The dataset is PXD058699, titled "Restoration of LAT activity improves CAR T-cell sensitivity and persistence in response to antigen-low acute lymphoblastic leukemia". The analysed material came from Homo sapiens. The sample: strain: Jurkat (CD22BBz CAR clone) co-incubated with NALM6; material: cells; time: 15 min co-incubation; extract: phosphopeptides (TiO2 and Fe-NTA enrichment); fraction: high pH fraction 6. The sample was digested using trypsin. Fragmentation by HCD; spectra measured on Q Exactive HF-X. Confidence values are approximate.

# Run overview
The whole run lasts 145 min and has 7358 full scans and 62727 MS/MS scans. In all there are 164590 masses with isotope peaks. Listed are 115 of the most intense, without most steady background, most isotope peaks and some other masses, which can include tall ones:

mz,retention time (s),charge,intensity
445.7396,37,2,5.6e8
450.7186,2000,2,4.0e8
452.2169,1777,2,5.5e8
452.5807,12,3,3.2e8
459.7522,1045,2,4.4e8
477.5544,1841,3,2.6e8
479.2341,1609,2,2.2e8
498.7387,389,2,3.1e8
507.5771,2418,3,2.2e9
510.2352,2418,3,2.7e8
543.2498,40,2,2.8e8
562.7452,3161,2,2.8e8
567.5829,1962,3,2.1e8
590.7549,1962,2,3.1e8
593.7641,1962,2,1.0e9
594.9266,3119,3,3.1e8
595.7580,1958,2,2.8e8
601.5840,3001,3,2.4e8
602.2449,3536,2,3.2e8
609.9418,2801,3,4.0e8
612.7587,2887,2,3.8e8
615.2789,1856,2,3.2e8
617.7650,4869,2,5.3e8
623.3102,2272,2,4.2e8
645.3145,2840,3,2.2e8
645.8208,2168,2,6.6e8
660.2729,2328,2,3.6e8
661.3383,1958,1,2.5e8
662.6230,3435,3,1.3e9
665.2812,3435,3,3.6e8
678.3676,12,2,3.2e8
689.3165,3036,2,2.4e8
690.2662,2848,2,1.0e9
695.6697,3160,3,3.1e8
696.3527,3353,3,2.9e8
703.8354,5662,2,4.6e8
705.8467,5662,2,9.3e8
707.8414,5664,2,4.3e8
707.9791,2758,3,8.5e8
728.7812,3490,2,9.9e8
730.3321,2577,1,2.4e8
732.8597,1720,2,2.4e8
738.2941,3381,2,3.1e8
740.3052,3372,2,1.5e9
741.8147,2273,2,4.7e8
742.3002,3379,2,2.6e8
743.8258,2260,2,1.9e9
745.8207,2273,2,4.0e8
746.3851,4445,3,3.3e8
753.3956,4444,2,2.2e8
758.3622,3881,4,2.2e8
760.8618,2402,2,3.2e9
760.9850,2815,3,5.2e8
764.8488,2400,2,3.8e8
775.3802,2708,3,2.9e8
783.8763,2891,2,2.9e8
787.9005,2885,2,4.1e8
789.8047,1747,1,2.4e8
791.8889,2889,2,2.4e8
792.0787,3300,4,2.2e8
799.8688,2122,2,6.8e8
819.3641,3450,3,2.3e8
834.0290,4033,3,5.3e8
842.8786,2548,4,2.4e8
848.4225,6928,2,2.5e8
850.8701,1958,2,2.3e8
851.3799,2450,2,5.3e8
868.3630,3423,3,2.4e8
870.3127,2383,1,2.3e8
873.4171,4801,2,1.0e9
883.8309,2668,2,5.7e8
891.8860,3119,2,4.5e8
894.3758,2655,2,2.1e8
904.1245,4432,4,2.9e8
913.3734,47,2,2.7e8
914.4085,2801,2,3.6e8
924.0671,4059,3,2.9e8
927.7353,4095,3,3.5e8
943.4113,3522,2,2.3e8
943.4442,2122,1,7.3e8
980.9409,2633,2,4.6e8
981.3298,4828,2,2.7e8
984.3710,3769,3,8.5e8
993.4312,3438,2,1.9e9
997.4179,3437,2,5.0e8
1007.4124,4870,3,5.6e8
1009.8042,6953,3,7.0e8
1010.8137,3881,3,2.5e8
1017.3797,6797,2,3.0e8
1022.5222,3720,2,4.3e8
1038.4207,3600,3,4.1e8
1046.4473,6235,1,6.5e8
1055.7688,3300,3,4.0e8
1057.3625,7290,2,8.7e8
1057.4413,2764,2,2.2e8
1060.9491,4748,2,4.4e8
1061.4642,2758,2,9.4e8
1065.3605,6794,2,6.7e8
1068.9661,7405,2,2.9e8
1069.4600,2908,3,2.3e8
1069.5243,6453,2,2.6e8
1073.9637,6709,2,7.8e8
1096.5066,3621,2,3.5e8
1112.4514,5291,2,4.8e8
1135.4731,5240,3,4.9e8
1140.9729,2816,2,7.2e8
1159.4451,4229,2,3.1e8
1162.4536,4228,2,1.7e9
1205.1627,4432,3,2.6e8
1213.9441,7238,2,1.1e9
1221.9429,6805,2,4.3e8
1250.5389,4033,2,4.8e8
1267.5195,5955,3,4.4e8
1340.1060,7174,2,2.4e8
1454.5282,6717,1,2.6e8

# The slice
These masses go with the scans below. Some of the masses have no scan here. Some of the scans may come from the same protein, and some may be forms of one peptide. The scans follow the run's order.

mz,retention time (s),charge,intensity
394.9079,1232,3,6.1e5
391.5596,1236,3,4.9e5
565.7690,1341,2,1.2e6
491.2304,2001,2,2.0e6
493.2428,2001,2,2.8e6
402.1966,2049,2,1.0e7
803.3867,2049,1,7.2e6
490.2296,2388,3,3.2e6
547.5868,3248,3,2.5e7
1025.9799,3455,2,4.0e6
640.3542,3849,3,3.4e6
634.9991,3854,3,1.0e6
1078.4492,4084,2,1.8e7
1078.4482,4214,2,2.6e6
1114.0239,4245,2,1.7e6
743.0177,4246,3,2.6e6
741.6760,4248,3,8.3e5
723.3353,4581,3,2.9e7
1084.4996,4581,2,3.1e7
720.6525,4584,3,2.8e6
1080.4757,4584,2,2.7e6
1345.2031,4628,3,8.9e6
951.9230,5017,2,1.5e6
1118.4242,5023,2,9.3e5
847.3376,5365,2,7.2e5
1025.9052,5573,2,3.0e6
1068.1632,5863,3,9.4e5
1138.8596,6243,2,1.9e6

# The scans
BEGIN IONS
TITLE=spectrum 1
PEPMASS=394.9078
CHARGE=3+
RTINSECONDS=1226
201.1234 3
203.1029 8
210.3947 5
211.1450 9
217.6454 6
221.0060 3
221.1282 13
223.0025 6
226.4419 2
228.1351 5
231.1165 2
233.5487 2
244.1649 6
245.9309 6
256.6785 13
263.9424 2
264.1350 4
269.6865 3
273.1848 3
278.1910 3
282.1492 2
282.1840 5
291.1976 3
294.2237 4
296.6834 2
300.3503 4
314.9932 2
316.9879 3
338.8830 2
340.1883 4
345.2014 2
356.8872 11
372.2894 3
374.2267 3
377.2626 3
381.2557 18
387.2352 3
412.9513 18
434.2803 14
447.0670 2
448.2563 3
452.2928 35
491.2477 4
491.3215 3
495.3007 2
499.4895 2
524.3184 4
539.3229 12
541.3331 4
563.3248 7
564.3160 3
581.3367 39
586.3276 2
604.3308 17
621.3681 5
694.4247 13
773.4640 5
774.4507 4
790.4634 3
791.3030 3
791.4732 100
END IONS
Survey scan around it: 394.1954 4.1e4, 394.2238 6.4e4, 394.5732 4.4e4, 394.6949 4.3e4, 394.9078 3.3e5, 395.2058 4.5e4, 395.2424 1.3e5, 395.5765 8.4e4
Best match: TTGK[+4.0251]PIEASIR[+6.0201]
Est. probability: 99%
Competing matches: -
Annotation:
- SI internal, 201.1234
- b2, 203.1029
- PI internal, 211.1450
- y4-H2O++, 217.6454
- TGK[+4.0251]-H2O internal, 273.1848
- TGK[+4.0251] internal, 291.1976
- y2, 294.2237
- PIE internal, 340.1883
- y3, 381.2557
- y7-H2O++, 387.2352
- y4-H2O, 434.2803
- y4, 452.2928
- y10++, 541.3331
- y5-H2O, 563.3248
- y5, 581.3367
- y6, 694.4247
- y7-H2O, 773.4640
- y7-NH3, 774.4507
- y7, 791.4732

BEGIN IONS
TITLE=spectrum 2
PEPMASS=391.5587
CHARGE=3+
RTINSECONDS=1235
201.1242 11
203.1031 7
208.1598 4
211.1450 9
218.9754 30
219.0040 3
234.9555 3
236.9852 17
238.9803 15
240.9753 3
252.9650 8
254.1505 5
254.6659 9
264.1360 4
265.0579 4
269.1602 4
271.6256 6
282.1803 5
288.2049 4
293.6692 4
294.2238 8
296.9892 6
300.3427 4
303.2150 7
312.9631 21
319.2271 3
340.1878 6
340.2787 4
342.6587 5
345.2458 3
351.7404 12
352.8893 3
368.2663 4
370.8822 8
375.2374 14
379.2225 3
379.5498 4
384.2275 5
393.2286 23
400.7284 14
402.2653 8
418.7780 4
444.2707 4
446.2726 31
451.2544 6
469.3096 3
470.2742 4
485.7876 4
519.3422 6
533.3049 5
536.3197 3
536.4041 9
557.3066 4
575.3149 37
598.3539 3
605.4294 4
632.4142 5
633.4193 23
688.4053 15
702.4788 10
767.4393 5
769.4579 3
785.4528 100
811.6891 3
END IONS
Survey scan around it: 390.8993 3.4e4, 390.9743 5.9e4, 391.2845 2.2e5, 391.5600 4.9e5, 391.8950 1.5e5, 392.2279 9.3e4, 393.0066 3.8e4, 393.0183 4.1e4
Best match: TTGKPIEASIR
Est. probability: 99%
Competing matches: -
Annotation:
- SI internal, 201.1242
- b2, 203.1031
- PI internal, 211.1450
- y2, 288.2049
- PIE internal, 340.1878
- y3, 375.2374
- y7-H2O++, 384.2275
- y7++, 393.2286
- y4, 446.2726
- y9++, 485.7876
- y10++, 536.3197
- y5-H2O, 557.3066
- y5, 575.3149
- b6, 598.3539
- y6, 688.4053
- y7-H2O, 767.4393
- y7, 785.4528

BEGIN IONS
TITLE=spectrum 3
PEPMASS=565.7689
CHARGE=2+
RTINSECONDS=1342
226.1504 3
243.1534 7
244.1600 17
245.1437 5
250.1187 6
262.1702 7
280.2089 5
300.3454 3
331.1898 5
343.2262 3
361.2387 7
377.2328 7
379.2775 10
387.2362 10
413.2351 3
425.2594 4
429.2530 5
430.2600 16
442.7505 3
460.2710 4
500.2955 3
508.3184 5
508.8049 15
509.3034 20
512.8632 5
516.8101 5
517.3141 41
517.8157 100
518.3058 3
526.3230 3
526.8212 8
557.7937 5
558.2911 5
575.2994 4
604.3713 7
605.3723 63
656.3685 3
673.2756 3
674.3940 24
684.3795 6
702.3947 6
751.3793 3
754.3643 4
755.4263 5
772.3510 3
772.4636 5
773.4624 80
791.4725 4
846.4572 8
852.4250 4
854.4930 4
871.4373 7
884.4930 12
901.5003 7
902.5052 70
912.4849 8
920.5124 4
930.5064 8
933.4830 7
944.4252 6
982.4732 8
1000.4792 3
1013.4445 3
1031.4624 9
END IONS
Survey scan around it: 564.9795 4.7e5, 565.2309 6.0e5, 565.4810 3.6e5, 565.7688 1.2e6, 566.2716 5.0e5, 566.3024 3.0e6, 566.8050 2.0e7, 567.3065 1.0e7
Best match: VSGTLDT[+79.9663]PEK[+4.0251]
Est. probability: 85%
Competing matches: -
Annotation:
- y2-H2O, 262.1702
- y3, 377.2328
- y4-H3PO4, 460.2710
- y5-H3PO4, 575.2994
- y5, 673.2756
- y8-H3PO4, 846.4572
- y9-H3PO4, 933.4830
- y8, 944.4252
- y9-H2O, 1013.4445
- y9, 1031.4624

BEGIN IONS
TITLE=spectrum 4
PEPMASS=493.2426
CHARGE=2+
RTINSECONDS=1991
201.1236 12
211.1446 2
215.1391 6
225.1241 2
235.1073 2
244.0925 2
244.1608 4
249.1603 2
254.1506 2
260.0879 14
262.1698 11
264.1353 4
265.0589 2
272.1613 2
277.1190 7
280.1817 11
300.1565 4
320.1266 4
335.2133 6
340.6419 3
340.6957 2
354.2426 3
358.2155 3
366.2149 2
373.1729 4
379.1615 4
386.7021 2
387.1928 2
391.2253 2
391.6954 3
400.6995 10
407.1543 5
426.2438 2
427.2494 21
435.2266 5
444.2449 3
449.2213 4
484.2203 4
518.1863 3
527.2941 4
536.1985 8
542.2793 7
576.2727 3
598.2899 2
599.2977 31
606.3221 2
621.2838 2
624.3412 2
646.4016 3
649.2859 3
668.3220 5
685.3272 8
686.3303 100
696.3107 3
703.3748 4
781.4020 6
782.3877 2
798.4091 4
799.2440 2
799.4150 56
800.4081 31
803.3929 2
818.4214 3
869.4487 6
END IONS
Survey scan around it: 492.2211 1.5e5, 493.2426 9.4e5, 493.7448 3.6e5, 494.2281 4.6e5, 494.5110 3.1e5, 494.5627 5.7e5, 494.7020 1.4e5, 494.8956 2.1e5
Best match: GELSGDFEK[+4.0251]
Est. probability: 99%
Competing matches: -
Annotation:
- LS internal, 201.1236
- SGD internal, 260.0879
- y2-H2O, 262.1698
- a3, 272.1613
- FE internal, 277.1190
- y2, 280.1817
- b3, 300.1565
- GDF internal, 320.1266
- LSGD internal, 373.1729
- b4, 387.1928
- y7-NH3++, 391.6954
- SGDF internal, 407.1543
- y3, 427.2494
- y4, 542.2793
- y5, 599.2977
- y6-H2O, 668.3220
- y6, 686.3303
- y7-H2O, 781.4020
- y7-NH3, 782.3877
- y7, 799.4150

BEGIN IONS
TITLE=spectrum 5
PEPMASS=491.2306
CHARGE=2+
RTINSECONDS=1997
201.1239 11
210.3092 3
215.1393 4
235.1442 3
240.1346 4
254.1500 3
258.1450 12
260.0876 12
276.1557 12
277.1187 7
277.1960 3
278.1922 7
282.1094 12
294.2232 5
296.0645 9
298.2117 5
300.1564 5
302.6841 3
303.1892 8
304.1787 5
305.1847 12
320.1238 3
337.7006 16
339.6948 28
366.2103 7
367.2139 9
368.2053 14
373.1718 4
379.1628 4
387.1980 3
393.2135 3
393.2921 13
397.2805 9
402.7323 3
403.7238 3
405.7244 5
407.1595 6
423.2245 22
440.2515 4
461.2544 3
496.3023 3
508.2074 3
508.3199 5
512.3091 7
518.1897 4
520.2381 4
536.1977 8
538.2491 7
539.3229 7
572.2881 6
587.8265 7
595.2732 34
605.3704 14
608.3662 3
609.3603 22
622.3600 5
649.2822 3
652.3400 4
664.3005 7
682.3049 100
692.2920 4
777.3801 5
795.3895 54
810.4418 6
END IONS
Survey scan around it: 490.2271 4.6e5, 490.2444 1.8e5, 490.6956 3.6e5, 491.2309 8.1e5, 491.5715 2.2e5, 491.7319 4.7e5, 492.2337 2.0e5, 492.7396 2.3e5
Compared with scan 4, this peptide measures about 4.02 Da lighter. The peaks in common include scan 4's b3. Shifted by that mass: that scan's y2 to 276.1557, y3 to 423.2245, y4 to 538.2491, y5 to 595.2732, y6 to 682.3049.
Best match: GELSGDFEK
Est. probability: 99%
Competing matches: -
Annotation:
- LS internal, 201.1239
- y2-H2O, 258.1450
- SGD internal, 260.0876
- y2, 276.1557
- FE internal, 277.1187
- b3, 300.1564
- GDF internal, 320.1238
- LSGD internal, 373.1718
- SGDF internal, 407.1595
- y3, 423.2245
- y4-H2O, 520.2381
- y4, 538.2491
- y5, 595.2732
- y6-H2O, 664.3005
- y6, 682.3049
- y7-H2O, 777.3801
- y7, 795.3895

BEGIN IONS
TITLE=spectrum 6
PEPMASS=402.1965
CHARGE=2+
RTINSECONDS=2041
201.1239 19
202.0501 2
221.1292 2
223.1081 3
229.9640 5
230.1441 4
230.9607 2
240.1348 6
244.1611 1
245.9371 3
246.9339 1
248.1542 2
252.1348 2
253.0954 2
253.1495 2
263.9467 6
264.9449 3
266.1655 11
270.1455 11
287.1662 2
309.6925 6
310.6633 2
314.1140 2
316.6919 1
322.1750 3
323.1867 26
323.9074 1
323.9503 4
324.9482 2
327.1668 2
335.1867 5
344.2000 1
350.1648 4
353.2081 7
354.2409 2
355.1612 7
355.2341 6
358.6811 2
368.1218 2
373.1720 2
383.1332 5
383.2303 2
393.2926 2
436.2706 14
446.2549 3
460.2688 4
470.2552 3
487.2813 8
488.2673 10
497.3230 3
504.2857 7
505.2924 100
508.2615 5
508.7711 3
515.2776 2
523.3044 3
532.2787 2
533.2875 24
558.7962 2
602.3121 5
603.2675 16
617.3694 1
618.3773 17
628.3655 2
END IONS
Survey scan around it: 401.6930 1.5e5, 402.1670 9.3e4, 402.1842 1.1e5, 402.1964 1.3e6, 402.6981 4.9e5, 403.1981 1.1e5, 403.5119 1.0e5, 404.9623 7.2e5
Best match: SLS[+79.9663]LGDK[+4.0251]
Est. probability: 99%
Competing matches: -
Annotation:
- b2, 201.1239
- y2-H2O, 248.1542
- y5-H3PO4++, 253.1495
- y2, 266.1655
- b3-H3PO4, 270.1455
- y6-H3PO4++, 309.6925
- y3, 323.1867
- y6-NH3++, 350.1648
- p-H3PO4++, 353.2081
- y6++, 358.6811
- b3, 368.1218
- b4-H3PO4, 383.2303
- y4, 436.2706
- y5-H3PO4, 505.2924
- y5, 603.2675
- y6-H3PO4, 618.3773

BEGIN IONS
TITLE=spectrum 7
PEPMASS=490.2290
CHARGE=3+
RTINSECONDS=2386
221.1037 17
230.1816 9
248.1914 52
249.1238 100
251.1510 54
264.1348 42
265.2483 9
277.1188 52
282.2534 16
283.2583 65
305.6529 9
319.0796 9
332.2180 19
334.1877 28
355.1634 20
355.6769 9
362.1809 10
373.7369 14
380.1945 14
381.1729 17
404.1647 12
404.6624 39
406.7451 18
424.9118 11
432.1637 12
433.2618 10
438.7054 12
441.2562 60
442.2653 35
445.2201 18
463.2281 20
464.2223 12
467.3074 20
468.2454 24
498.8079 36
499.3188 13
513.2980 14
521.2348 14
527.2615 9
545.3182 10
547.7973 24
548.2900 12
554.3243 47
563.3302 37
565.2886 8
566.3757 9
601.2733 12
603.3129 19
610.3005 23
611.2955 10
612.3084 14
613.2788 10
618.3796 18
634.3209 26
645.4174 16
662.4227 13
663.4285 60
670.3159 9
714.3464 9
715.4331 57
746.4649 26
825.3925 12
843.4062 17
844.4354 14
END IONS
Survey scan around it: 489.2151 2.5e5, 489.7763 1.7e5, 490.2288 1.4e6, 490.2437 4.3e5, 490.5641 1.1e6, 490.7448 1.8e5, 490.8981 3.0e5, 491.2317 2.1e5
Best match: FEIHT[+79.9663]PVS[+79.9663]DK[+4.0251]K[+4.0251]
Est. probability: 99%
Competing matches: -
Annotation:
- a2, 249.1238
- b4++, 264.1348
- y2-H2O, 265.2483
- b2, 277.1188
- y2, 283.2583
- b5-H3PO4++, 305.6529
- y6-H3PO4++, 332.2180
- EIH-H2O internal, 362.1809
- EIH internal, 380.1945
- IHT[+79.9663] internal, 432.1637
- y4-H3PO4, 467.3074
- b4, 527.2615
- y9-H3PO4++, 547.7973
- y4, 565.2886
- y5-H3PO4, 566.3757
- b5-H3PO4, 610.3005
- y6-H3PO4, 663.4285
- y7-H3PO4, 844.4354

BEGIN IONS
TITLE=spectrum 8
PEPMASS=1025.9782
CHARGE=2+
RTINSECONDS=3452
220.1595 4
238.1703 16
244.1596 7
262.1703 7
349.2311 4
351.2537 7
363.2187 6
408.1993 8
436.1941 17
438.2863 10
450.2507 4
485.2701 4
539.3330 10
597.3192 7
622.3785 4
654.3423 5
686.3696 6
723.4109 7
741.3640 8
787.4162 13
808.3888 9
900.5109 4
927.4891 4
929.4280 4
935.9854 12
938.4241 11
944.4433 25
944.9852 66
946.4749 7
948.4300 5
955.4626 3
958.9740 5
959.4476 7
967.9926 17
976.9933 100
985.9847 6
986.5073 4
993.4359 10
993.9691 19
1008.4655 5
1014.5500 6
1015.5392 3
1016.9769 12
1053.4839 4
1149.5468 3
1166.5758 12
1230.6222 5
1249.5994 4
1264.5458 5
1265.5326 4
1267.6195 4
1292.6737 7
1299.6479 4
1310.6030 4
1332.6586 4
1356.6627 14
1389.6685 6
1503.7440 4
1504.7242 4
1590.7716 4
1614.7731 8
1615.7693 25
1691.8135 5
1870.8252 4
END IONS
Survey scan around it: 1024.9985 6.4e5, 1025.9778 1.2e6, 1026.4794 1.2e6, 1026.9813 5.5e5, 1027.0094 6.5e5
Best match: K[+4.0251]ETSFGS[+79.9663]SENITM[+15.9949]TSLSK[+4.0251]
Est. probability: 65%
Competing matches: K[+4.0251]ETSFGSS[+79.9663]ENITM[+15.9949]TSLSK[+4.0251] (confidence 35%)
Annotation (first sequence):
- y2-H2O, 220.1595
- y2, 238.1703
- b2-H2O, 244.1596
- b2, 262.1703
- y3, 351.2537
- b3, 363.2187
- y4, 438.2863
- b4, 450.2507
- y5, 539.3330
- b5, 597.3192
- b6, 654.3423
- y6, 686.3696
- y7, 787.4162
- y8, 900.5109
- p-H3PO4++, 976.9933
- y9, 1014.5500
- p-H2O++, 1016.9769
- b10-H3PO4, 1053.4839
- b11-H3PO4, 1166.5758
- y11, 1230.6222
- b11, 1264.5458
- b12-H3PO4, 1267.6195
- y12-H3PO4, 1299.6479
- y13-H3PO4, 1356.6627
- y14-H3PO4, 1503.7440
- y15-H3PO4, 1590.7716
- y16-H3PO4, 1691.8135

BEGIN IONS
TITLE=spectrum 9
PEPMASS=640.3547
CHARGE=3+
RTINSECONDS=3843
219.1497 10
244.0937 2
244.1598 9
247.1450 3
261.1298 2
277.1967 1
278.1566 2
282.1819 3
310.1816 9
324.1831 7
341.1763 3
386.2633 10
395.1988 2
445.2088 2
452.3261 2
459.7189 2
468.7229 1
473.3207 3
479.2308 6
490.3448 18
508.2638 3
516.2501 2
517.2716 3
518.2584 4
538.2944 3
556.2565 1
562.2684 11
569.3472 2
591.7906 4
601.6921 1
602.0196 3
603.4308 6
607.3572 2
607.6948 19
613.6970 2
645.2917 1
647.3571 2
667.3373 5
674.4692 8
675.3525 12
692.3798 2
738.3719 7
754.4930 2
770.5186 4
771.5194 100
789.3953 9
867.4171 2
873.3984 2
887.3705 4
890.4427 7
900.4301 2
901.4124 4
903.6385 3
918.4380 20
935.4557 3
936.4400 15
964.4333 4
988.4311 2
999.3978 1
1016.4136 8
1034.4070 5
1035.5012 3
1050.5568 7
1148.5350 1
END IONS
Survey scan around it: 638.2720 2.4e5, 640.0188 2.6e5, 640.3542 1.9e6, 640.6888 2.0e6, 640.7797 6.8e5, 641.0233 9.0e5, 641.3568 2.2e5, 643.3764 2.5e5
Best match: DR[+6.0201]SNT[+79.9663]LNEK[+4.0251]PALPVIR[+6.0201]
Est. probability: 90%
Competing matches: DR[+6.0201]S[+79.9663]NTLNEK[+4.0251]PALPVIR[+6.0201] (confidence 10%)
Annotation (first sequence):
- NE internal, 244.0937
- b2-NH3, 261.1298
- y2-NH3, 277.1967
- b2, 278.1566
- PAL internal, 282.1819
- y7++, 386.2633
- b7-H3PO4++, 395.1988
- y8++, 452.3261
- b8-H3PO4++, 459.7189
- y4-NH3, 473.3207
- b4, 479.2308
- y4, 490.3448
- b5-H3PO4, 562.2684
- y5, 603.4308
- p-H3PO4+++, 607.6948
- y6, 674.4692
- b6-H3PO4, 675.3525
- y7-NH3, 754.4930
- y7, 771.5194
- b7-H3PO4, 789.3953
- b7, 887.3705
- y8, 903.6385
- b8-H3PO4, 918.4380
- b8-NH3, 999.3978
- b8, 1016.4136
- b9-H3PO4, 1050.5568
- b9, 1148.5350

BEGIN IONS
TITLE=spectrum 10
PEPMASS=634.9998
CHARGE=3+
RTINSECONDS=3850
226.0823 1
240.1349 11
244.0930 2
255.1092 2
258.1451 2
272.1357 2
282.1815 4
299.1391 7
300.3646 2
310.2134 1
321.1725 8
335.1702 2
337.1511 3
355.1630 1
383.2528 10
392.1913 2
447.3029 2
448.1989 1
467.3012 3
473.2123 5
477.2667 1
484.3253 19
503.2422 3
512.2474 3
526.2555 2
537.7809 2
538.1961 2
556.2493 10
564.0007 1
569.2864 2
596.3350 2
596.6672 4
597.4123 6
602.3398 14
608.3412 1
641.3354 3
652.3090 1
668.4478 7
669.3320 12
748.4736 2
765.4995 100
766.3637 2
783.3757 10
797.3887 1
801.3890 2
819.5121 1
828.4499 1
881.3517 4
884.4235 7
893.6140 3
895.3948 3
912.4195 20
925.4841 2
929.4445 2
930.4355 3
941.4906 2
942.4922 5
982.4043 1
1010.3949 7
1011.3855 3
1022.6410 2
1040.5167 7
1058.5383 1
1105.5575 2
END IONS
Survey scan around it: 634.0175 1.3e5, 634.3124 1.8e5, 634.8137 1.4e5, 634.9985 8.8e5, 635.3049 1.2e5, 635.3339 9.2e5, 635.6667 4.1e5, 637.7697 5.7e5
Best match: DRSNT[+79.9663]LNEKPALPVIR
Est. probability: 90%
Competing matches: DRS[+79.9663]NTLNEKPALPVIR (confidence 10%)
Annotation (first sequence):
- NE-H2O internal, 226.0823
- EK-H2O internal, 240.1349
- NE internal, 244.0930
- b2-NH3, 255.1092
- EK internal, 258.1451
- b2, 272.1357
- PAL internal, 282.1815
- LPV internal, 310.2134
- b6-H3PO4++, 335.1702
- y7++, 383.2528
- b7-H3PO4++, 392.1913
- y8++, 447.3029
- y4-NH3, 467.3012
- b4, 473.2123
- y4, 484.3253
- T[+79.9663]LNE internal, 538.1961
- b5-H3PO4, 556.2493
- b10-H3PO4++, 569.2864
- y5, 597.4123
- p-H3PO4+++, 602.3398
- y6, 668.4478
- b6-H3PO4, 669.3320
- y7-NH3, 748.4736
- y7, 765.4995
- b7-H3PO4, 783.3757
- b7, 881.3517
- b8-H3PO4, 912.4195
- a8, 982.4043
- b8, 1010.3949
- y9, 1022.6410
- b9-H3PO4, 1040.5167

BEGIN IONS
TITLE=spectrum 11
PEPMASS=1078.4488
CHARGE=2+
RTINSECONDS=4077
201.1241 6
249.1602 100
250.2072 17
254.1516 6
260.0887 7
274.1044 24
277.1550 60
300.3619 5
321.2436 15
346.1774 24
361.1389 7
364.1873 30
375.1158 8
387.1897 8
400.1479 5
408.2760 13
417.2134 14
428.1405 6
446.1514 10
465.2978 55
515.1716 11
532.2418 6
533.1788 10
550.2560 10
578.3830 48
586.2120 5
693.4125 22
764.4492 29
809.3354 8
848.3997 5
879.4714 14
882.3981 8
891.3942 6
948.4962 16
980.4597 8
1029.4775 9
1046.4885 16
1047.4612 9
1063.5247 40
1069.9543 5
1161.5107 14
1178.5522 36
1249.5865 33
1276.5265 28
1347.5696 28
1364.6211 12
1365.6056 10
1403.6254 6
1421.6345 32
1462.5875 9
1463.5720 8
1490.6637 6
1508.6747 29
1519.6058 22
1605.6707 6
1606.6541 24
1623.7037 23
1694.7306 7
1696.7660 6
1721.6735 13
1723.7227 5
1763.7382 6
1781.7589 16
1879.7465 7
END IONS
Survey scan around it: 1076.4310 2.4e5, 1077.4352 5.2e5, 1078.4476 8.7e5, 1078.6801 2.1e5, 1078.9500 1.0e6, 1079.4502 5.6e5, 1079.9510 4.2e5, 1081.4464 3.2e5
Best match: YLSADSGDADDS[+79.9663]DADLGSAVK[+4.0251]
Est. probability: 99%
Competing matches: -
Annotation:
- LS internal, 201.1241
- a2, 249.1602
- y2, 250.2072
- DSG internal, 260.0887
- SAD internal, 274.1044
- b2, 277.1550
- y3, 321.2436
- b3-H2O, 346.1774
- SADS internal, 361.1389
- b3, 364.1873
- DSGD internal, 375.1158
- LSAD internal, 387.1897
- y4, 408.2760
- b4-H2O, 417.2134
- y5, 465.2978
- b5-H2O, 532.2418
- b5, 550.2560
- y6, 578.3830
- y7, 693.4125
- y8, 764.4492
- b8, 809.3354
- y9, 879.4714
- y19-H3PO4++, 891.3942
- y10-H3PO4, 948.4962
- y10, 1046.4885
- y11-H3PO4, 1063.5247
- y11, 1161.5107
- y12-H3PO4, 1178.5522
- y13-H3PO4, 1249.5865
- y12, 1276.5265
- y13, 1347.5696
- y14-H3PO4, 1364.6211
- y15-H3PO4, 1421.6345
- y14, 1462.5875
- y16-H3PO4, 1508.6747
- y15, 1519.6058
- y16, 1606.6541
- y17-H3PO4, 1623.7037
- y18-H3PO4, 1694.7306
- y17, 1721.6735
- y19-H3PO4, 1781.7589
- y19, 1879.7465

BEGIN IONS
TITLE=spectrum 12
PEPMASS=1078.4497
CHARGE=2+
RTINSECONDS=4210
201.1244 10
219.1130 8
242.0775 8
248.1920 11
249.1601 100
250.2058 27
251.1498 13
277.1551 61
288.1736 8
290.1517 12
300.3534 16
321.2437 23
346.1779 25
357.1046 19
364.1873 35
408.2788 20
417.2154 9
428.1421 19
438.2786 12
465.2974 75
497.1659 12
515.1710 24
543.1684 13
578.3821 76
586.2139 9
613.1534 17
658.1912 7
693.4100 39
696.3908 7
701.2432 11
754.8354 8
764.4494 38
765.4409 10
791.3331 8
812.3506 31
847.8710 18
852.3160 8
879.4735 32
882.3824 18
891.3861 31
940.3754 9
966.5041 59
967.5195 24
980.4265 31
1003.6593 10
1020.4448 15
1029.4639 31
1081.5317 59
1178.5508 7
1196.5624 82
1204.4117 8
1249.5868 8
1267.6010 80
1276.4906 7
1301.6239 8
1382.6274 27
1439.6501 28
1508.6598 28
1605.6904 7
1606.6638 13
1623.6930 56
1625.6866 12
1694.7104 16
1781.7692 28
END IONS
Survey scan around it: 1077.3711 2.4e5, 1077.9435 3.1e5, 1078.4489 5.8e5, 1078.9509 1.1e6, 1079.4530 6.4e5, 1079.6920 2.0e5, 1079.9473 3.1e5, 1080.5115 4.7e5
Same precursor as scan 11, but 2 min later. A modification may sit on another residue here, which would move the fragments between the two sites. Recurring here: that scan's y2, y3, y4, y5, y6, y7, y8 and y9.
Best match: YLSADS[+79.9663]GDADDSDADLGSAVK[+4.0251]
Est. probability: 99%
Competing matches: -
Annotation:
- LS internal, 201.1244
- a2, 249.1601
- y2, 250.2058
- b2, 277.1551
- y3, 321.2437
- b3-H2O, 346.1779
- b3, 364.1873
- y4, 408.2788
- b4-H2O, 417.2154
- y5, 465.2974
- y6, 578.3821
- y7, 693.4100
- y16-H3PO4++, 754.8354
- y8, 764.4494
- y17-H3PO4++, 812.3506
- y18-H3PO4++, 847.8710
- y9, 879.4735
- y19-H3PO4++, 891.3861
- y19++, 940.3754
- y10, 966.5041
- p-H3PO4++, 1029.4639
- y11, 1081.5317
- y12-H2O, 1178.5508
- y12, 1196.5624
- y13-H2O, 1249.5868
- y13, 1267.6010
- y14, 1382.6274
- y15, 1439.6501
- y16-H3PO4, 1508.6598
- y17-H3PO4, 1623.6930
- y19-H3PO4, 1781.7692

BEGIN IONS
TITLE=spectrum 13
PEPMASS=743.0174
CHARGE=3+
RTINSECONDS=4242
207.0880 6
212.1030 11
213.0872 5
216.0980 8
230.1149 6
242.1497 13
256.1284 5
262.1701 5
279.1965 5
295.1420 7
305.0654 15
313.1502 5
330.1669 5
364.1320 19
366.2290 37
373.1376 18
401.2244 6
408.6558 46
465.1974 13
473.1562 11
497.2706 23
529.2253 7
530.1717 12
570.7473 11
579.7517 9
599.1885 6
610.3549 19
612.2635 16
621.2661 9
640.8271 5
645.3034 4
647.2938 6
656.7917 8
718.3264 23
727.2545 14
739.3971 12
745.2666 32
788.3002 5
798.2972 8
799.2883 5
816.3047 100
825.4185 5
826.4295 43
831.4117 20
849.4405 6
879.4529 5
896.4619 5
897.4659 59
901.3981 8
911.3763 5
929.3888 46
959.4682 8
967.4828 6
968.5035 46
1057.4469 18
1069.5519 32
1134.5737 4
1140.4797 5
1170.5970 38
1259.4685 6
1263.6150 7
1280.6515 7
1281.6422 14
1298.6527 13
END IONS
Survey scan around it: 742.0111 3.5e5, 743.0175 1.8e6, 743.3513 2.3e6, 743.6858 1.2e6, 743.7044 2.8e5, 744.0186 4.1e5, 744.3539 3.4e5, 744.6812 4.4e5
Best match: HS[+79.9663]PAGSQALQTTAASELMSQK[+4.0251]
Est. probability: 99%
Competing matches: -
Annotation:
- b2-H3PO4, 207.0880
- QT-H2O internal, 212.1030
- SQ internal, 216.0980
- QT internal, 230.1149
- LQ internal, 242.1497
- y2-NH3, 262.1701
- y2, 279.1965
- b2, 305.0654
- PAGS internal, 313.1502
- SEL internal, 330.1669
- b7-H2O++, 364.1320
- y3, 366.2290
- b7++, 373.1376
- b8++, 408.6558
- b9++, 465.1974
- b4, 473.1562
- y4, 497.2706
- b10++, 529.2253
- b5, 530.1717
- b11-H2O++, 570.7473
- b11++, 579.7517
- y5, 610.3549
- b12-H2O++, 621.2661
- y12-H2O++, 640.8271
- b7-H3PO4, 647.2938
- b13-H2O++, 656.7917
- b8-H3PO4, 718.3264
- b7-H2O, 727.2545
- y6, 739.3971
- b7, 745.2666
- b8-H2O, 798.2972
- b8, 816.3047
- y7, 826.4295
- b9-H3PO4, 831.4117
- y16++, 849.4405
- y8-H2O, 879.4529
- y8, 897.4659
- a9, 901.3981
- b9-H2O, 911.3763
- b9, 929.3888
- b10-H3PO4, 959.4682
- y9, 968.5035
- b10, 1057.4469
- y10, 1069.5519
- b11-H2O, 1140.4797
- y11, 1170.5970
- y12-H2O, 1280.6515
- y12-NH3, 1281.6422
- y12, 1298.6527

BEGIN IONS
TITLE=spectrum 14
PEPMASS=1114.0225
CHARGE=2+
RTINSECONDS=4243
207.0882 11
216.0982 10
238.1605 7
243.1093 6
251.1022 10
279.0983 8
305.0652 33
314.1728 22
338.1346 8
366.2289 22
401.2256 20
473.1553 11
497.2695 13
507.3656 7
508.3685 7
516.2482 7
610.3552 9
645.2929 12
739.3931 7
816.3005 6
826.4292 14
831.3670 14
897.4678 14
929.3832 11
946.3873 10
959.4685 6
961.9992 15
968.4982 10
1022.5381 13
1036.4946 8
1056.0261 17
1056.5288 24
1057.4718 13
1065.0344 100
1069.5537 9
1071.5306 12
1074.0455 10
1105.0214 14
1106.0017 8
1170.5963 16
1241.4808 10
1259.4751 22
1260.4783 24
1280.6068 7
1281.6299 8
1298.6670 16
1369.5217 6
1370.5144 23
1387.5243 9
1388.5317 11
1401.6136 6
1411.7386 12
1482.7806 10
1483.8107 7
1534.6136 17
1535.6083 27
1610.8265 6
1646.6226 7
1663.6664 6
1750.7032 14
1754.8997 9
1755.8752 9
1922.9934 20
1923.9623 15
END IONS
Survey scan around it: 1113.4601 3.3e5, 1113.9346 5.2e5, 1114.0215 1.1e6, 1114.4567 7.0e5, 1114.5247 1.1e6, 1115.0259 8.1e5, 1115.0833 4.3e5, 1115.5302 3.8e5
The same neutral mass as scan 13, in a different charge state and at about the same time. Recurring here: scan 13's y5, y6, y7, y8, y9, y10, y11 and y12.
Best match: HS[+79.9663]PAGSQALQTTAASELMSQK[+4.0251]
Est. probability: 99%
Competing matches: -
Annotation:
- b2-H3PO4, 207.0882
- SQ internal, 216.0982
- b2, 305.0652
- y3, 366.2289
- b4, 473.1553
- y4, 497.2695
- y5, 610.3552
- y6, 739.3931
- b8, 816.3005
- y7, 826.4292
- y8, 897.4678
- b9, 929.3832
- b10-H3PO4, 959.4685
- y19++, 961.9992
- y9, 968.4982
- y20-H2O++, 1036.4946
- p-H3PO4++, 1065.0344
- y10, 1069.5537
- p-H2O++, 1105.0214
- y11, 1170.5963
- y12-NH3, 1281.6299
- y12, 1298.6670
- b14, 1401.6136
- y13, 1411.7386
- y14, 1482.7806
- y15, 1610.8265
- y17, 1754.8997
- y19, 1922.9934

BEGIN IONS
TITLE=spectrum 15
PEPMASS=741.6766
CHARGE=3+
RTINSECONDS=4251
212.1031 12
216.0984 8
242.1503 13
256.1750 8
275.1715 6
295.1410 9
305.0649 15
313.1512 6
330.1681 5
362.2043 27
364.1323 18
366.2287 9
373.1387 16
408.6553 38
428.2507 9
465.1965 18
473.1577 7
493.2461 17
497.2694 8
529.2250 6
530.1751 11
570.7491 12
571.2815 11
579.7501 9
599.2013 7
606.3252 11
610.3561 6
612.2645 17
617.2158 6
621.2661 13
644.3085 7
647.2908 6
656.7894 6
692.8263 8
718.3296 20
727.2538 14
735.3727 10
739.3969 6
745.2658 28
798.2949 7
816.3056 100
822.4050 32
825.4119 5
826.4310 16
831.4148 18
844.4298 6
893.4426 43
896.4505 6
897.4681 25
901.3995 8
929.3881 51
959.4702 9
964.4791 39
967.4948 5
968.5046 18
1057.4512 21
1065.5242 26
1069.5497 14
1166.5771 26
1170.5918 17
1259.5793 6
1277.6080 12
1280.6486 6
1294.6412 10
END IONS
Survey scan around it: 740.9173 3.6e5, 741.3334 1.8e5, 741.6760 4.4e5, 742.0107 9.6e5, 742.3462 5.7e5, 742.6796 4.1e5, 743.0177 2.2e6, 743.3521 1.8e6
Relative to scan 13, this peptide measures about 4.02 Da lighter. The peaks in common include that scan's b7++, b8, b8++, b9, b9++, b10, b10++ and b11++. Moved by the same mass: scan 13's y2 to 275.1715, y3 to 362.2043, y4 to 493.2461, y5 to 606.3252, y6 to 735.3727.
Best match: HS[+79.9663]PAGSQALQTTAASELMSQK
Est. probability: 99%
Competing matches: -
Annotation:
- SQ internal, 216.0984
- LQ internal, 242.1503
- y2, 275.1715
- b2, 305.0649
- PAGS internal, 313.1512
- SEL internal, 330.1681
- y3, 362.2043
- b7-H2O++, 364.1323
- b7++, 373.1387
- b8++, 408.6553
- b9++, 465.1965
- b4, 473.1577
- y4, 493.2461
- b10++, 529.2250
- b5, 530.1751
- b11-H2O++, 570.7491
- b11++, 579.7501
- b6-H2O, 599.2013
- y5, 606.3252
- b6, 617.2158
- b12-H2O++, 621.2661
- b7-H3PO4, 647.2908
- b13-H2O++, 656.7894
- b8-H3PO4, 718.3296
- b7-H2O, 727.2538
- y6, 735.3727
- b7, 745.2658
- b8-H2O, 798.2949
- b8, 816.3056
- y7, 822.4050
- b9-H3PO4, 831.4148
- y8, 893.4426
- a9, 901.3995
- b9, 929.3881
- b10-H3PO4, 959.4702
- y9, 964.4791
- b10, 1057.4512
- y10, 1065.5242
- y11, 1166.5771
- y12-NH3, 1277.6080
- y12, 1294.6412

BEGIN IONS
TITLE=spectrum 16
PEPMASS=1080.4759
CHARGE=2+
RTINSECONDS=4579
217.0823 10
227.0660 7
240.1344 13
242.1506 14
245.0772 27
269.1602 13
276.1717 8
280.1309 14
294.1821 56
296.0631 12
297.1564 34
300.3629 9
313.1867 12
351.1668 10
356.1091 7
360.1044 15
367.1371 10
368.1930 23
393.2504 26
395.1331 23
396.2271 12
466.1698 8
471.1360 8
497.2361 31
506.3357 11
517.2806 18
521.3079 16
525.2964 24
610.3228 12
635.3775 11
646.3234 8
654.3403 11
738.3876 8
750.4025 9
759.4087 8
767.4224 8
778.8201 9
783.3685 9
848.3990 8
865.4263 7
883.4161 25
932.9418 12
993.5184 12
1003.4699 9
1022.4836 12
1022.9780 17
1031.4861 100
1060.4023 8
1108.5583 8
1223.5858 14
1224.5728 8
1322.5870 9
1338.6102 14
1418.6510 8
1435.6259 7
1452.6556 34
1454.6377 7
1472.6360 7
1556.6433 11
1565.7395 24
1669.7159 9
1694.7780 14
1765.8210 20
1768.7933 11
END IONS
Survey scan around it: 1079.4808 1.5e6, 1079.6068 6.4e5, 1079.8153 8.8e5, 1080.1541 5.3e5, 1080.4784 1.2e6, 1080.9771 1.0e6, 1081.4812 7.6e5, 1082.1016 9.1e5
Best match: S[+79.9663]QVAELNDDDKDDEIVFK
Est. probability: 99%
Competing matches: -
Annotation:
- DE-CO internal, 217.0823
- DE-H2O internal, 227.0660
- DE internal, 245.0772
- y2-H2O, 276.1717
- y2, 294.1821
- b2, 296.0631
- b3-H3PO4, 297.1564
- DDE internal, 360.1044
- a3, 367.1371
- b4-H3PO4, 368.1930
- y3, 393.2504
- b3, 395.1331
- b4, 466.1698
- b5-H3PO4, 497.2361
- y4, 506.3357
- b6-H3PO4, 610.3228
- y5, 635.3775
- y6, 750.4025
- b14-H3PO4++, 778.8201
- y13++, 783.3685
- y7-NH3, 848.3990
- y7, 865.4263
- y15++, 883.4161
- y16++, 932.9418
- y8, 993.5184
- p-H3PO4++, 1031.4861
- y9, 1108.5583
- y10, 1223.5858
- y11, 1338.6102
- y12-NH3, 1435.6259
- y12, 1452.6556
- b14-H3PO4, 1556.6433
- y13, 1565.7395
- b15-H3PO4, 1669.7159
- y14, 1694.7780
- y15, 1765.8210
- b16-H3PO4, 1768.7933

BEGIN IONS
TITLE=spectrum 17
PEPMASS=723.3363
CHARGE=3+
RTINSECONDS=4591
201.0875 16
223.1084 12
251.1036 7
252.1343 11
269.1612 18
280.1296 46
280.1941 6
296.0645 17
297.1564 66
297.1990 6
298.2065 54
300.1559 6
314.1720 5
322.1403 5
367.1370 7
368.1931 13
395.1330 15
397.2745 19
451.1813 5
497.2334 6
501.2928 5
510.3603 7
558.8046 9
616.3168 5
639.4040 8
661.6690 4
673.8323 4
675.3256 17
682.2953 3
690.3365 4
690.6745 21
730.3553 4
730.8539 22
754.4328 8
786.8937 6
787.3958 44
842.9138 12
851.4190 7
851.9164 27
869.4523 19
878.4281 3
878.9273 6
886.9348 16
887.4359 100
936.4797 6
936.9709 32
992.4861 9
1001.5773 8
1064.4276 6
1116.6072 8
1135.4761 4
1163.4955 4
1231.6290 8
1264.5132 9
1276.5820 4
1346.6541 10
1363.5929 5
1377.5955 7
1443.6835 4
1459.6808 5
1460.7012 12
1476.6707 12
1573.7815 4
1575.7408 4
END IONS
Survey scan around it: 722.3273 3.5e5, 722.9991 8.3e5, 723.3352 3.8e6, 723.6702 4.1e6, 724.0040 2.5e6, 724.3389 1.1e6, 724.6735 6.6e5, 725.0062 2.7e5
Against scan 16, this peptide measures about 8.05 Da heavier. Shared peaks include that scan's b2 and b3. Shifted by that mass: scan 16's y8 to 1001.5773, y9 to 1116.6072, y10 to 1231.6290, y11 to 1346.6541, y12 to 1460.7012.
Best match: S[+79.9663]QVAELNDDDK[+4.0251]DDEIVFK[+4.0251]
Est. probability: 99%
Competing matches: -
Annotation:
- AE internal, 201.0875
- y2-H2O, 280.1941
- b2, 296.0645
- b3-H3PO4, 297.1564
- y2, 298.2065
- VAE internal, 300.1559
- AEL internal, 314.1720
- a3, 367.1370
- b4-H3PO4, 368.1931
- b3, 395.1330
- y3, 397.2745
- b5-H3PO4, 497.2334
- y8++, 501.2928
- y4, 510.3603
- y9++, 558.8046
- y10++, 616.3168
- y5, 639.4040
- y11++, 673.8323
- p-H3PO4+++, 690.6745
- y12++, 730.8539
- y6, 754.4328
- y13++, 787.3958
- y14-H2O++, 842.9138
- y14++, 851.9164
- y7, 869.4523
- y15-H2O++, 878.4281
- y15-NH3++, 878.9273
- y15++, 887.4359
- y16++, 936.9709
- y17-NH3++, 992.4861
- y8, 1001.5773
- y9, 1116.6072
- y10, 1231.6290
- y11, 1346.6541
- y12-NH3, 1443.6835
- y12, 1460.7012
- y13, 1573.7815

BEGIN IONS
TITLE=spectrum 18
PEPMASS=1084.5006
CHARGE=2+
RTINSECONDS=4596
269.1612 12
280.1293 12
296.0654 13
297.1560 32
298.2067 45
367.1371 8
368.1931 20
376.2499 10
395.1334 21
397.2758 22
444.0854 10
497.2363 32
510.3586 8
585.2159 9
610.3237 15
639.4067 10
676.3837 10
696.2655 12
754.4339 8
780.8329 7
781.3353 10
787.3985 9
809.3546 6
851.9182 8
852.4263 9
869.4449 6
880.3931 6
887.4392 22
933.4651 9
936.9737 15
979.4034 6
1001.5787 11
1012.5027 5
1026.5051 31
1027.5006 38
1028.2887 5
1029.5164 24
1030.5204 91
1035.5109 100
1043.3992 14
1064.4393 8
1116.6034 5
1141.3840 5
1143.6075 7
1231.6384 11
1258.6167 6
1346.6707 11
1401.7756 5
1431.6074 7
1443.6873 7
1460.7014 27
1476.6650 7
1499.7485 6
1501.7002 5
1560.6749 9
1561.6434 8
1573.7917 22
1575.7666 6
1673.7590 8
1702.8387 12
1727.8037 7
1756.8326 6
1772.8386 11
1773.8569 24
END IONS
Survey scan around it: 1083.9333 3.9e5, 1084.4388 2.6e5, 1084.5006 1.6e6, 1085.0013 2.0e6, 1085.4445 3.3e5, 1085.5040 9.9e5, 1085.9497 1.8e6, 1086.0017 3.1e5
The same neutral mass as scan 17, in a different charge state and at about the same time. Recurring here: scan 17's y10, y11, y12, y13, y13++, y14++, y15++ and y16++.
Best match: S[+79.9663]QVAELNDDDK[+4.0251]DDEIVFK[+4.0251]
Est. probability: 99%
Competing matches: -
Annotation:
- b2, 296.0654
- b3-H3PO4, 297.1560
- y2, 298.2067
- a3, 367.1371
- b4-H3PO4, 368.1931
- b3, 395.1334
- y3, 397.2758
- b5-H3PO4, 497.2363
- y4, 510.3586
- b6-H3PO4, 610.3237
- y5, 639.4067
- y6, 754.4339
- b14-H3PO4++, 780.8329
- b14-H3PO4++ iso1, 781.3353
- y13++, 787.3985
- y14++, 851.9182
- y7-NH3, 852.4263
- y15++, 887.4392
- y16++, 936.9737
- y8, 1001.5787
- p-H3PO4++, 1035.5109
- y9, 1116.6034
- y10, 1231.6384
- y11, 1346.6707
- b13-H3PO4, 1431.6074
- y12-NH3, 1443.6873
- y12, 1460.7014
- b14-H3PO4, 1560.6749
- y13, 1573.7917
- b15-H3PO4, 1673.7590
- y14, 1702.8387
- y15-NH3, 1756.8326
- b16-H3PO4, 1772.8386
- y15, 1773.8569

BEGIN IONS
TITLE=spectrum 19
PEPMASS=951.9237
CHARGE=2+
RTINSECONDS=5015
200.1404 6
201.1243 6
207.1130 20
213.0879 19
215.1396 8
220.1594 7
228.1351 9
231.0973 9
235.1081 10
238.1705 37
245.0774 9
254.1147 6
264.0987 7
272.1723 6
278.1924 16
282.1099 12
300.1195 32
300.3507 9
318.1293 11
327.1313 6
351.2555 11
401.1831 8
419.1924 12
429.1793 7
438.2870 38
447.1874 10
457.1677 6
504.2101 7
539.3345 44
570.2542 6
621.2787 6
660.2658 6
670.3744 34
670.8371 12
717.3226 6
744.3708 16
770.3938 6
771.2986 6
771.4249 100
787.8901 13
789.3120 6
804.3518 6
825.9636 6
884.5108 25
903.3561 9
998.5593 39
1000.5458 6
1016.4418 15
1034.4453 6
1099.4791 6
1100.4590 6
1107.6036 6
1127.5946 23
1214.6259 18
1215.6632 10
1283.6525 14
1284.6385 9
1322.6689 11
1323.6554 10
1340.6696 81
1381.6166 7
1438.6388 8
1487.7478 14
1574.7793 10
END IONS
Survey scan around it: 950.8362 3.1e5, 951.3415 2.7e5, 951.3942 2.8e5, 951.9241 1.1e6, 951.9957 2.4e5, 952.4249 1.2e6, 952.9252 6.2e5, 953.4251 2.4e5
Best match: ETSFGS[+79.9663]SENITMTSLSK[+4.0251]
Est. probability: 98%
Competing matches: -
Annotation:
- NI-CO internal, 200.1404
- SL internal, 201.1243
- SF-CO internal, 207.1130
- b2-H2O, 213.0879
- IT internal, 215.1396
- y2-H2O, 220.1594
- NI internal, 228.1351
- b2, 231.0973
- SF internal, 235.1081
- y2, 238.1705
- b3-H2O, 300.1195
- b3, 318.1293
- y3, 351.2555
- y4, 438.2870
- b4-H2O, 447.1874
- b5-H2O, 504.2101
- y5, 539.3345
- y6, 670.3744
- y13-H3PO4++, 670.8371
- y14-H3PO4++, 744.3708
- y7, 771.4249
- y15-H3PO4++, 787.8901
- y8, 884.5108
- y9, 998.5593
- b10-H3PO4, 1034.4453
- y10, 1127.5946
- y11, 1214.6259
- y12-H3PO4, 1283.6525
- y13-H3PO4, 1340.6696
- y12, 1381.6166
- y13, 1438.6388
- y14-H3PO4, 1487.7478
- y15-H3PO4, 1574.7793

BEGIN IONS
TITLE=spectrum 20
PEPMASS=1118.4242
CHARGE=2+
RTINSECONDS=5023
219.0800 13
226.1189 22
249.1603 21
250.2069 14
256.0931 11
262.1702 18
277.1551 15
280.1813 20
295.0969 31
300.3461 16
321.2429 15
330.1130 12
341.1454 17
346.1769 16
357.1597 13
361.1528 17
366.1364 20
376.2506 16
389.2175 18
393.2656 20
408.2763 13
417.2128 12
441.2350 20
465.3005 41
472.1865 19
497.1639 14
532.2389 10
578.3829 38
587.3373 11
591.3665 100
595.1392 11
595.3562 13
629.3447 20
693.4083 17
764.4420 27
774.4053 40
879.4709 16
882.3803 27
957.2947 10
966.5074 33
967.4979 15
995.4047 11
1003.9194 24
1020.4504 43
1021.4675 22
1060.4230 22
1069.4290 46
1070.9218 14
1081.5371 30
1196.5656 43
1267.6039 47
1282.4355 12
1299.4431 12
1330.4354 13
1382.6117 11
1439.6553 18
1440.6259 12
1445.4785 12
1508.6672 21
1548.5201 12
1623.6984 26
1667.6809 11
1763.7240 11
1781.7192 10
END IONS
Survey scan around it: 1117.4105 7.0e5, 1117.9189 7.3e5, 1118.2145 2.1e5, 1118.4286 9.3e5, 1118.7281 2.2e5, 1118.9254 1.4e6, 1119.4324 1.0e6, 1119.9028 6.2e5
Relative to scan 12, this peptide measures about 79.95 Da heavier. Recurring here: scan 12's y8, y9, y10, y11, y12, y13, y14 and y15.
Best match: YLS[+79.9663]ADS[+79.9663]GDADDSDADLGSAVK[+4.0251]
Est. probability: 90%
Competing matches: -
Annotation:
- a2, 249.1603
- y2, 250.2069
- b2, 277.1551
- y3, 321.2429
- b3-H3PO4, 346.1769
- y4, 408.2763
- b4-H3PO4, 417.2128
- y5, 465.3005
- b5-H3PO4, 532.2389
- y6, 578.3829
- y7, 693.4083
- y8, 764.4420
- y9, 879.4709
- y10, 966.5074
- p-H3PO4++, 1069.4290
- y11, 1081.5371
- y12, 1196.5656
- y13, 1267.6039
- y14, 1382.6117
- y15, 1439.6553
- b14-H3PO4, 1445.4785
- y16-H3PO4, 1508.6672
- y17-H3PO4, 1623.6984

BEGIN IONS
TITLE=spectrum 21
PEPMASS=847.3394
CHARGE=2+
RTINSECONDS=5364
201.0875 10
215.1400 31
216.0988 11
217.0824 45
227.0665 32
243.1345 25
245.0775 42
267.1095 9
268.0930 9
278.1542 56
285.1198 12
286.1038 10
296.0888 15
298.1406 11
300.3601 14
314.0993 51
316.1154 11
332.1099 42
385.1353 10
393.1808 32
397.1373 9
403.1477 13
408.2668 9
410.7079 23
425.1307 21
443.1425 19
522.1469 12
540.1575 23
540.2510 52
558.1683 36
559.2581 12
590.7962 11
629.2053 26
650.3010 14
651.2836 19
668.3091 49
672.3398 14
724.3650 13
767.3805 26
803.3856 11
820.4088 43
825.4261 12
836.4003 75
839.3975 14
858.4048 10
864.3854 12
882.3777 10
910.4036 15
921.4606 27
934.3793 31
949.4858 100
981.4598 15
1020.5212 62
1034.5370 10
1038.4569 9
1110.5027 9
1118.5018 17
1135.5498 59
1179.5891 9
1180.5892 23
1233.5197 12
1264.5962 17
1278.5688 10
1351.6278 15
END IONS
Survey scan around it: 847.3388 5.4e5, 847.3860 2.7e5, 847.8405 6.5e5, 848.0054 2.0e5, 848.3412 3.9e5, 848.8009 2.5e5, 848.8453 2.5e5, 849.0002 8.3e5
Best match: EDSEDALS[+79.9663]VQFDMK
Est. probability: 99%
Competing matches: -
Annotation:
- a2, 217.0824
- b2-H2O, 227.0665
- b2, 245.0775
- y2, 278.1542
- b3-H2O, 314.0993
- EDA internal, 316.1154
- b3, 332.1099
- y3, 393.1808
- SEDA internal, 403.1477
- b4-H2O, 443.1425
- y4, 540.2510
- b5-H2O, 558.1683
- b6-H2O, 629.2053
- y5-H2O, 650.3010
- y5-NH3, 651.2836
- y5, 668.3091
- y6, 767.3805
- y7-H3PO4, 836.4003
- y7, 934.3793
- y8-H3PO4, 949.4858
- y9-H3PO4, 1020.5212
- y9, 1118.5018
- y10-H3PO4, 1135.5498
- y10, 1233.5197
- y11-H3PO4, 1264.5962
- y12-H3PO4, 1351.6278

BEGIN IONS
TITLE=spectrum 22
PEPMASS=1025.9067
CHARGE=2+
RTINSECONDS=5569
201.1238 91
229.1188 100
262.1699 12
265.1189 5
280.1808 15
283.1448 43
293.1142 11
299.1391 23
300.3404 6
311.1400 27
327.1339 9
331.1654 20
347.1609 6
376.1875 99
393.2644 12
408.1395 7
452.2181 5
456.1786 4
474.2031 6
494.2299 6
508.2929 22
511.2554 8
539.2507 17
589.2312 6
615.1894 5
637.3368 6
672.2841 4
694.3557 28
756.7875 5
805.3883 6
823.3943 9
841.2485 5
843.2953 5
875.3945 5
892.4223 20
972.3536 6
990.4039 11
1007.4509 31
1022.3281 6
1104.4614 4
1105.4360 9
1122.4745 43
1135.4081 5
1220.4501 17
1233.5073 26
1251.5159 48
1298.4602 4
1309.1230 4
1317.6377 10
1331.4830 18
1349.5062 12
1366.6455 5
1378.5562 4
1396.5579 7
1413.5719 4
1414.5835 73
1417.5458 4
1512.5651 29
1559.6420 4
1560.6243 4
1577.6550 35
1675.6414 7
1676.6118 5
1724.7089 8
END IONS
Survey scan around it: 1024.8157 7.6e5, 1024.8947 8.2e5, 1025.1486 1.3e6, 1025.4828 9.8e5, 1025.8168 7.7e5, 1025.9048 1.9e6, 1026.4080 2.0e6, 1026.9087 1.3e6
Best match: DIFYYEDDS[+79.9663]EGEDIEK[+4.0251]
Est. probability: 99%
Competing matches: -
Annotation:
- a2, 201.1238
- b2, 229.1188
- y2-H2O, 262.1699
- YE-CO internal, 265.1189
- y2, 280.1808
- FY-CO internal, 283.1448
- YE internal, 293.1142
- YY-CO internal, 299.1391
- FY internal, 311.1400
- YY internal, 327.1339
- b3, 376.1875
- y3, 393.2644
- YED internal, 408.1395
- YYE internal, 456.1786
- FYY internal, 474.2031
- y4, 508.2929
- a4, 511.2554
- b4, 539.2507
- y5, 637.3368
- y6, 694.3557
- y12++, 756.7875
- y7-H2O, 805.3883
- y7, 823.3943
- y8-H3PO4, 892.4223
- y8, 990.4039
- y9-H3PO4, 1007.4509
- y9, 1105.4360
- y10-H3PO4, 1122.4745
- y10, 1220.4501
- y11-H3PO4, 1251.5159
- y11-H2O, 1331.4830
- y11, 1349.5062
- y12-H3PO4, 1414.5835
- y12, 1512.5651
- y13-H3PO4, 1577.6550
- y13, 1675.6414
- y14-H3PO4, 1724.7089

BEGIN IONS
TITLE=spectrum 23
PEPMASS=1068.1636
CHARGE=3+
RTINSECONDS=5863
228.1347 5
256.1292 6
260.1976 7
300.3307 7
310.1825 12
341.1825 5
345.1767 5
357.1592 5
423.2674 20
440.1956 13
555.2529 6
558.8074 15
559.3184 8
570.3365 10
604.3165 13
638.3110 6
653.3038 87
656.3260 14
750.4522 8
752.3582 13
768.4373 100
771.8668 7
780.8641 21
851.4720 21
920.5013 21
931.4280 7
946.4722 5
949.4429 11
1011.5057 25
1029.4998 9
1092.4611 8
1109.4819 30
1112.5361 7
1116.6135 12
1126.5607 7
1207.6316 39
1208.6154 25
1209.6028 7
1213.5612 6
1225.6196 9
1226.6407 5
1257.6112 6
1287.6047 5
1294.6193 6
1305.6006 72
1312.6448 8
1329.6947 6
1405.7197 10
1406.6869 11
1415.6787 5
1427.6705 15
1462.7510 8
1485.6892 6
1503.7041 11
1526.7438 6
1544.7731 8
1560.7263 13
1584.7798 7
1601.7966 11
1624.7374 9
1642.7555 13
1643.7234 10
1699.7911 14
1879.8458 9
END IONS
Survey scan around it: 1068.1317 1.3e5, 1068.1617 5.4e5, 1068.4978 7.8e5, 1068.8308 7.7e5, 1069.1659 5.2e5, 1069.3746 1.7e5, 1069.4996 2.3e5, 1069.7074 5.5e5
Best match: VSGTLDT[+79.9663]PEK[+4.0251]TVDSQGPTPVC[+57.0215]T[+79.9663]PTFLER[+6.0201]
Est. probability: 80%
Competing matches: VS[+79.9663]GTLDTPEK[+4.0251]TVDSQGPTPVC[+57.0215]T[+79.9663]PTFLER[+6.0201] (confidence 10%); VSGT[+79.9663]LDTPEK[+4.0251]TVDSQGPTPVC[+57.0215]T[+79.9663]PTFLER[+6.0201] (confidence 5%)
Annotation (first sequence):
- GPT internal, 256.1292
- y2, 310.1825
- b4, 345.1767
- PVC[+57.0215] internal, 357.1592
- y3, 423.2674
- y8++, 555.2529
- y4, 570.3365
- y10-H3PO4++, 604.3165
- y10++, 653.3038
- b7-H3PO4, 656.3260
- y12++, 752.3582
- y6, 768.4373
- y13-H2O++, 771.8668
- y13++, 780.8641
- y7-H3PO4, 851.4720
- y7-H2O, 931.4280
- y17-H3PO4++, 946.4722
- y7, 949.4429
- y8-H3PO4, 1011.5057
- y8-NH3, 1092.4611
- y8, 1109.4819
- b10, 1112.5361
- y10-H3PO4, 1207.6316
- b11, 1213.5612
- y10-H2O, 1287.6047
- b12-H2O, 1294.6193
- y10, 1305.6006
- b12, 1312.6448
- b13-H3PO4, 1329.6947
- y12-H3PO4, 1405.7197
- b13, 1427.6705
- y13-H3PO4, 1462.7510
- y12-H2O, 1485.6892
- y12, 1503.7041
- b15-H3PO4, 1544.7731
- y13, 1560.7263
- b16-H3PO4, 1601.7966
- b15-H2O, 1624.7374
- b15, 1642.7555
- b16, 1699.7911
- b18-H2O, 1879.8458

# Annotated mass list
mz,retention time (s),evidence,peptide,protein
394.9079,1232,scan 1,TTGK[+4.0251]PIEASIR[+6.0201],ANXA6
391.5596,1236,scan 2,TTGKPIEASIR,ANXA6
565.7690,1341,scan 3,VSGTLDT[+79.9663]PEK[+4.0251],NIFK
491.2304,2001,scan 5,GELSGDFEK,ANXA6
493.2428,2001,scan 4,GELSGDFEK[+4.0251],ANXA6
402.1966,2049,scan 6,SLS[+79.9663]LGDK[+4.0251],SYNRG
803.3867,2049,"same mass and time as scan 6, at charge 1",SLS[+79.9663]LGDK[+4.0251],SYNRG
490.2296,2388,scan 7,FEIHT[+79.9663]PVS[+79.9663]DK[+4.0251]K[+4.0251],TTF1
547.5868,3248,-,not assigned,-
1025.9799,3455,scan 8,K[+4.0251]ETSFGS[+79.9663]SENITM[+15.9949]TSLSK[+4.0251] (site uncertain),SYNRG
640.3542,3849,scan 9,DR[+6.0201]SNT[+79.9663]LNEK[+4.0251]PALPVIR[+6.0201] (site uncertain),SYNRG
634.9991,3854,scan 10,DRSNT[+79.9663]LNEKPALPVIR (site uncertain),SYNRG
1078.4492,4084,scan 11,YLSADSGDADDS[+79.9663]DADLGSAVK[+4.0251],TTF1
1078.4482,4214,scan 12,YLSADS[+79.9663]GDADDSDADLGSAVK[+4.0251],TTF1
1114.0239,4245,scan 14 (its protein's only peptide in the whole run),HS[+79.9663]PAGSQALQTTAASELMSQK[+4.0251],NFXL1 (rests on one peptide)
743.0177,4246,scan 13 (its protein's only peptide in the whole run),HS[+79.9663]PAGSQALQTTAASELMSQK[+4.0251],NFXL1 (rests on one peptide)
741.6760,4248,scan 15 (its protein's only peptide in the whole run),HS[+79.9663]PAGSQALQTTAASELMSQK,NFXL1 (rests on one peptide)
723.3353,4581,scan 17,S[+79.9663]QVAELNDDDK[+4.0251]DDEIVFK[+4.0251],NIFK
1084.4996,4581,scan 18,S[+79.9663]QVAELNDDDK[+4.0251]DDEIVFK[+4.0251],NIFK
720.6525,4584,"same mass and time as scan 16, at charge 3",S[+79.9663]QVAELNDDDKDDEIVFK,NIFK
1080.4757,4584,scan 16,S[+79.9663]QVAELNDDDKDDEIVFK,NIFK
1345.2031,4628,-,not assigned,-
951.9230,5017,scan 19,ETSFGS[+79.9663]SENITMTSLSK[+4.0251],SYNRG
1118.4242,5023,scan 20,YLS[+79.9663]ADS[+79.9663]GDADDSDADLGSAVK[+4.0251],TTF1
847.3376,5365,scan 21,EDSEDALS[+79.9663]VQFDMK,SYNRG
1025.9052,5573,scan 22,DIFYYEDDS[+79.9663]EGEDIEK[+4.0251],TTF1
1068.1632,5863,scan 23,VSGTLDT[+79.9663]PEK[+4.0251]TVDSQGPTPVC[+57.0215]T[+79.9663]PTFLER[+6.0201] (site uncertain),NIFK
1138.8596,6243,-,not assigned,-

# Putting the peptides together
- Scans 1, 2, 4 and 5: 2 peptides of Annexin A6 (ANXA6, P08133). These scans cover residues 221-240 of its 673 residues.
- Scans 3, 16, 17, 18 and 23: 3 peptides of MKI67 FHA domain-interacting nucleolar phosphoprotein (NIFK, Q9BYG3). These scans cover residues 217-244 and 247-264 of its 293 residues.
- Scans 6, 8, 9, 10, 19 and 21: 5 peptides of Synergin gamma (SYNRG, Q9UMZ2). These scans cover residues 826-839, 929-946, 1073-1079 and 1096-1111 of its 1314 residues.
- Scans 7, 11, 12, 20 and 22: 3 peptides of Transcription termination factor 1 (TTF1, Q15361). These scans cover residues 8-18, 476-496 and 864-879 of its 905 residues.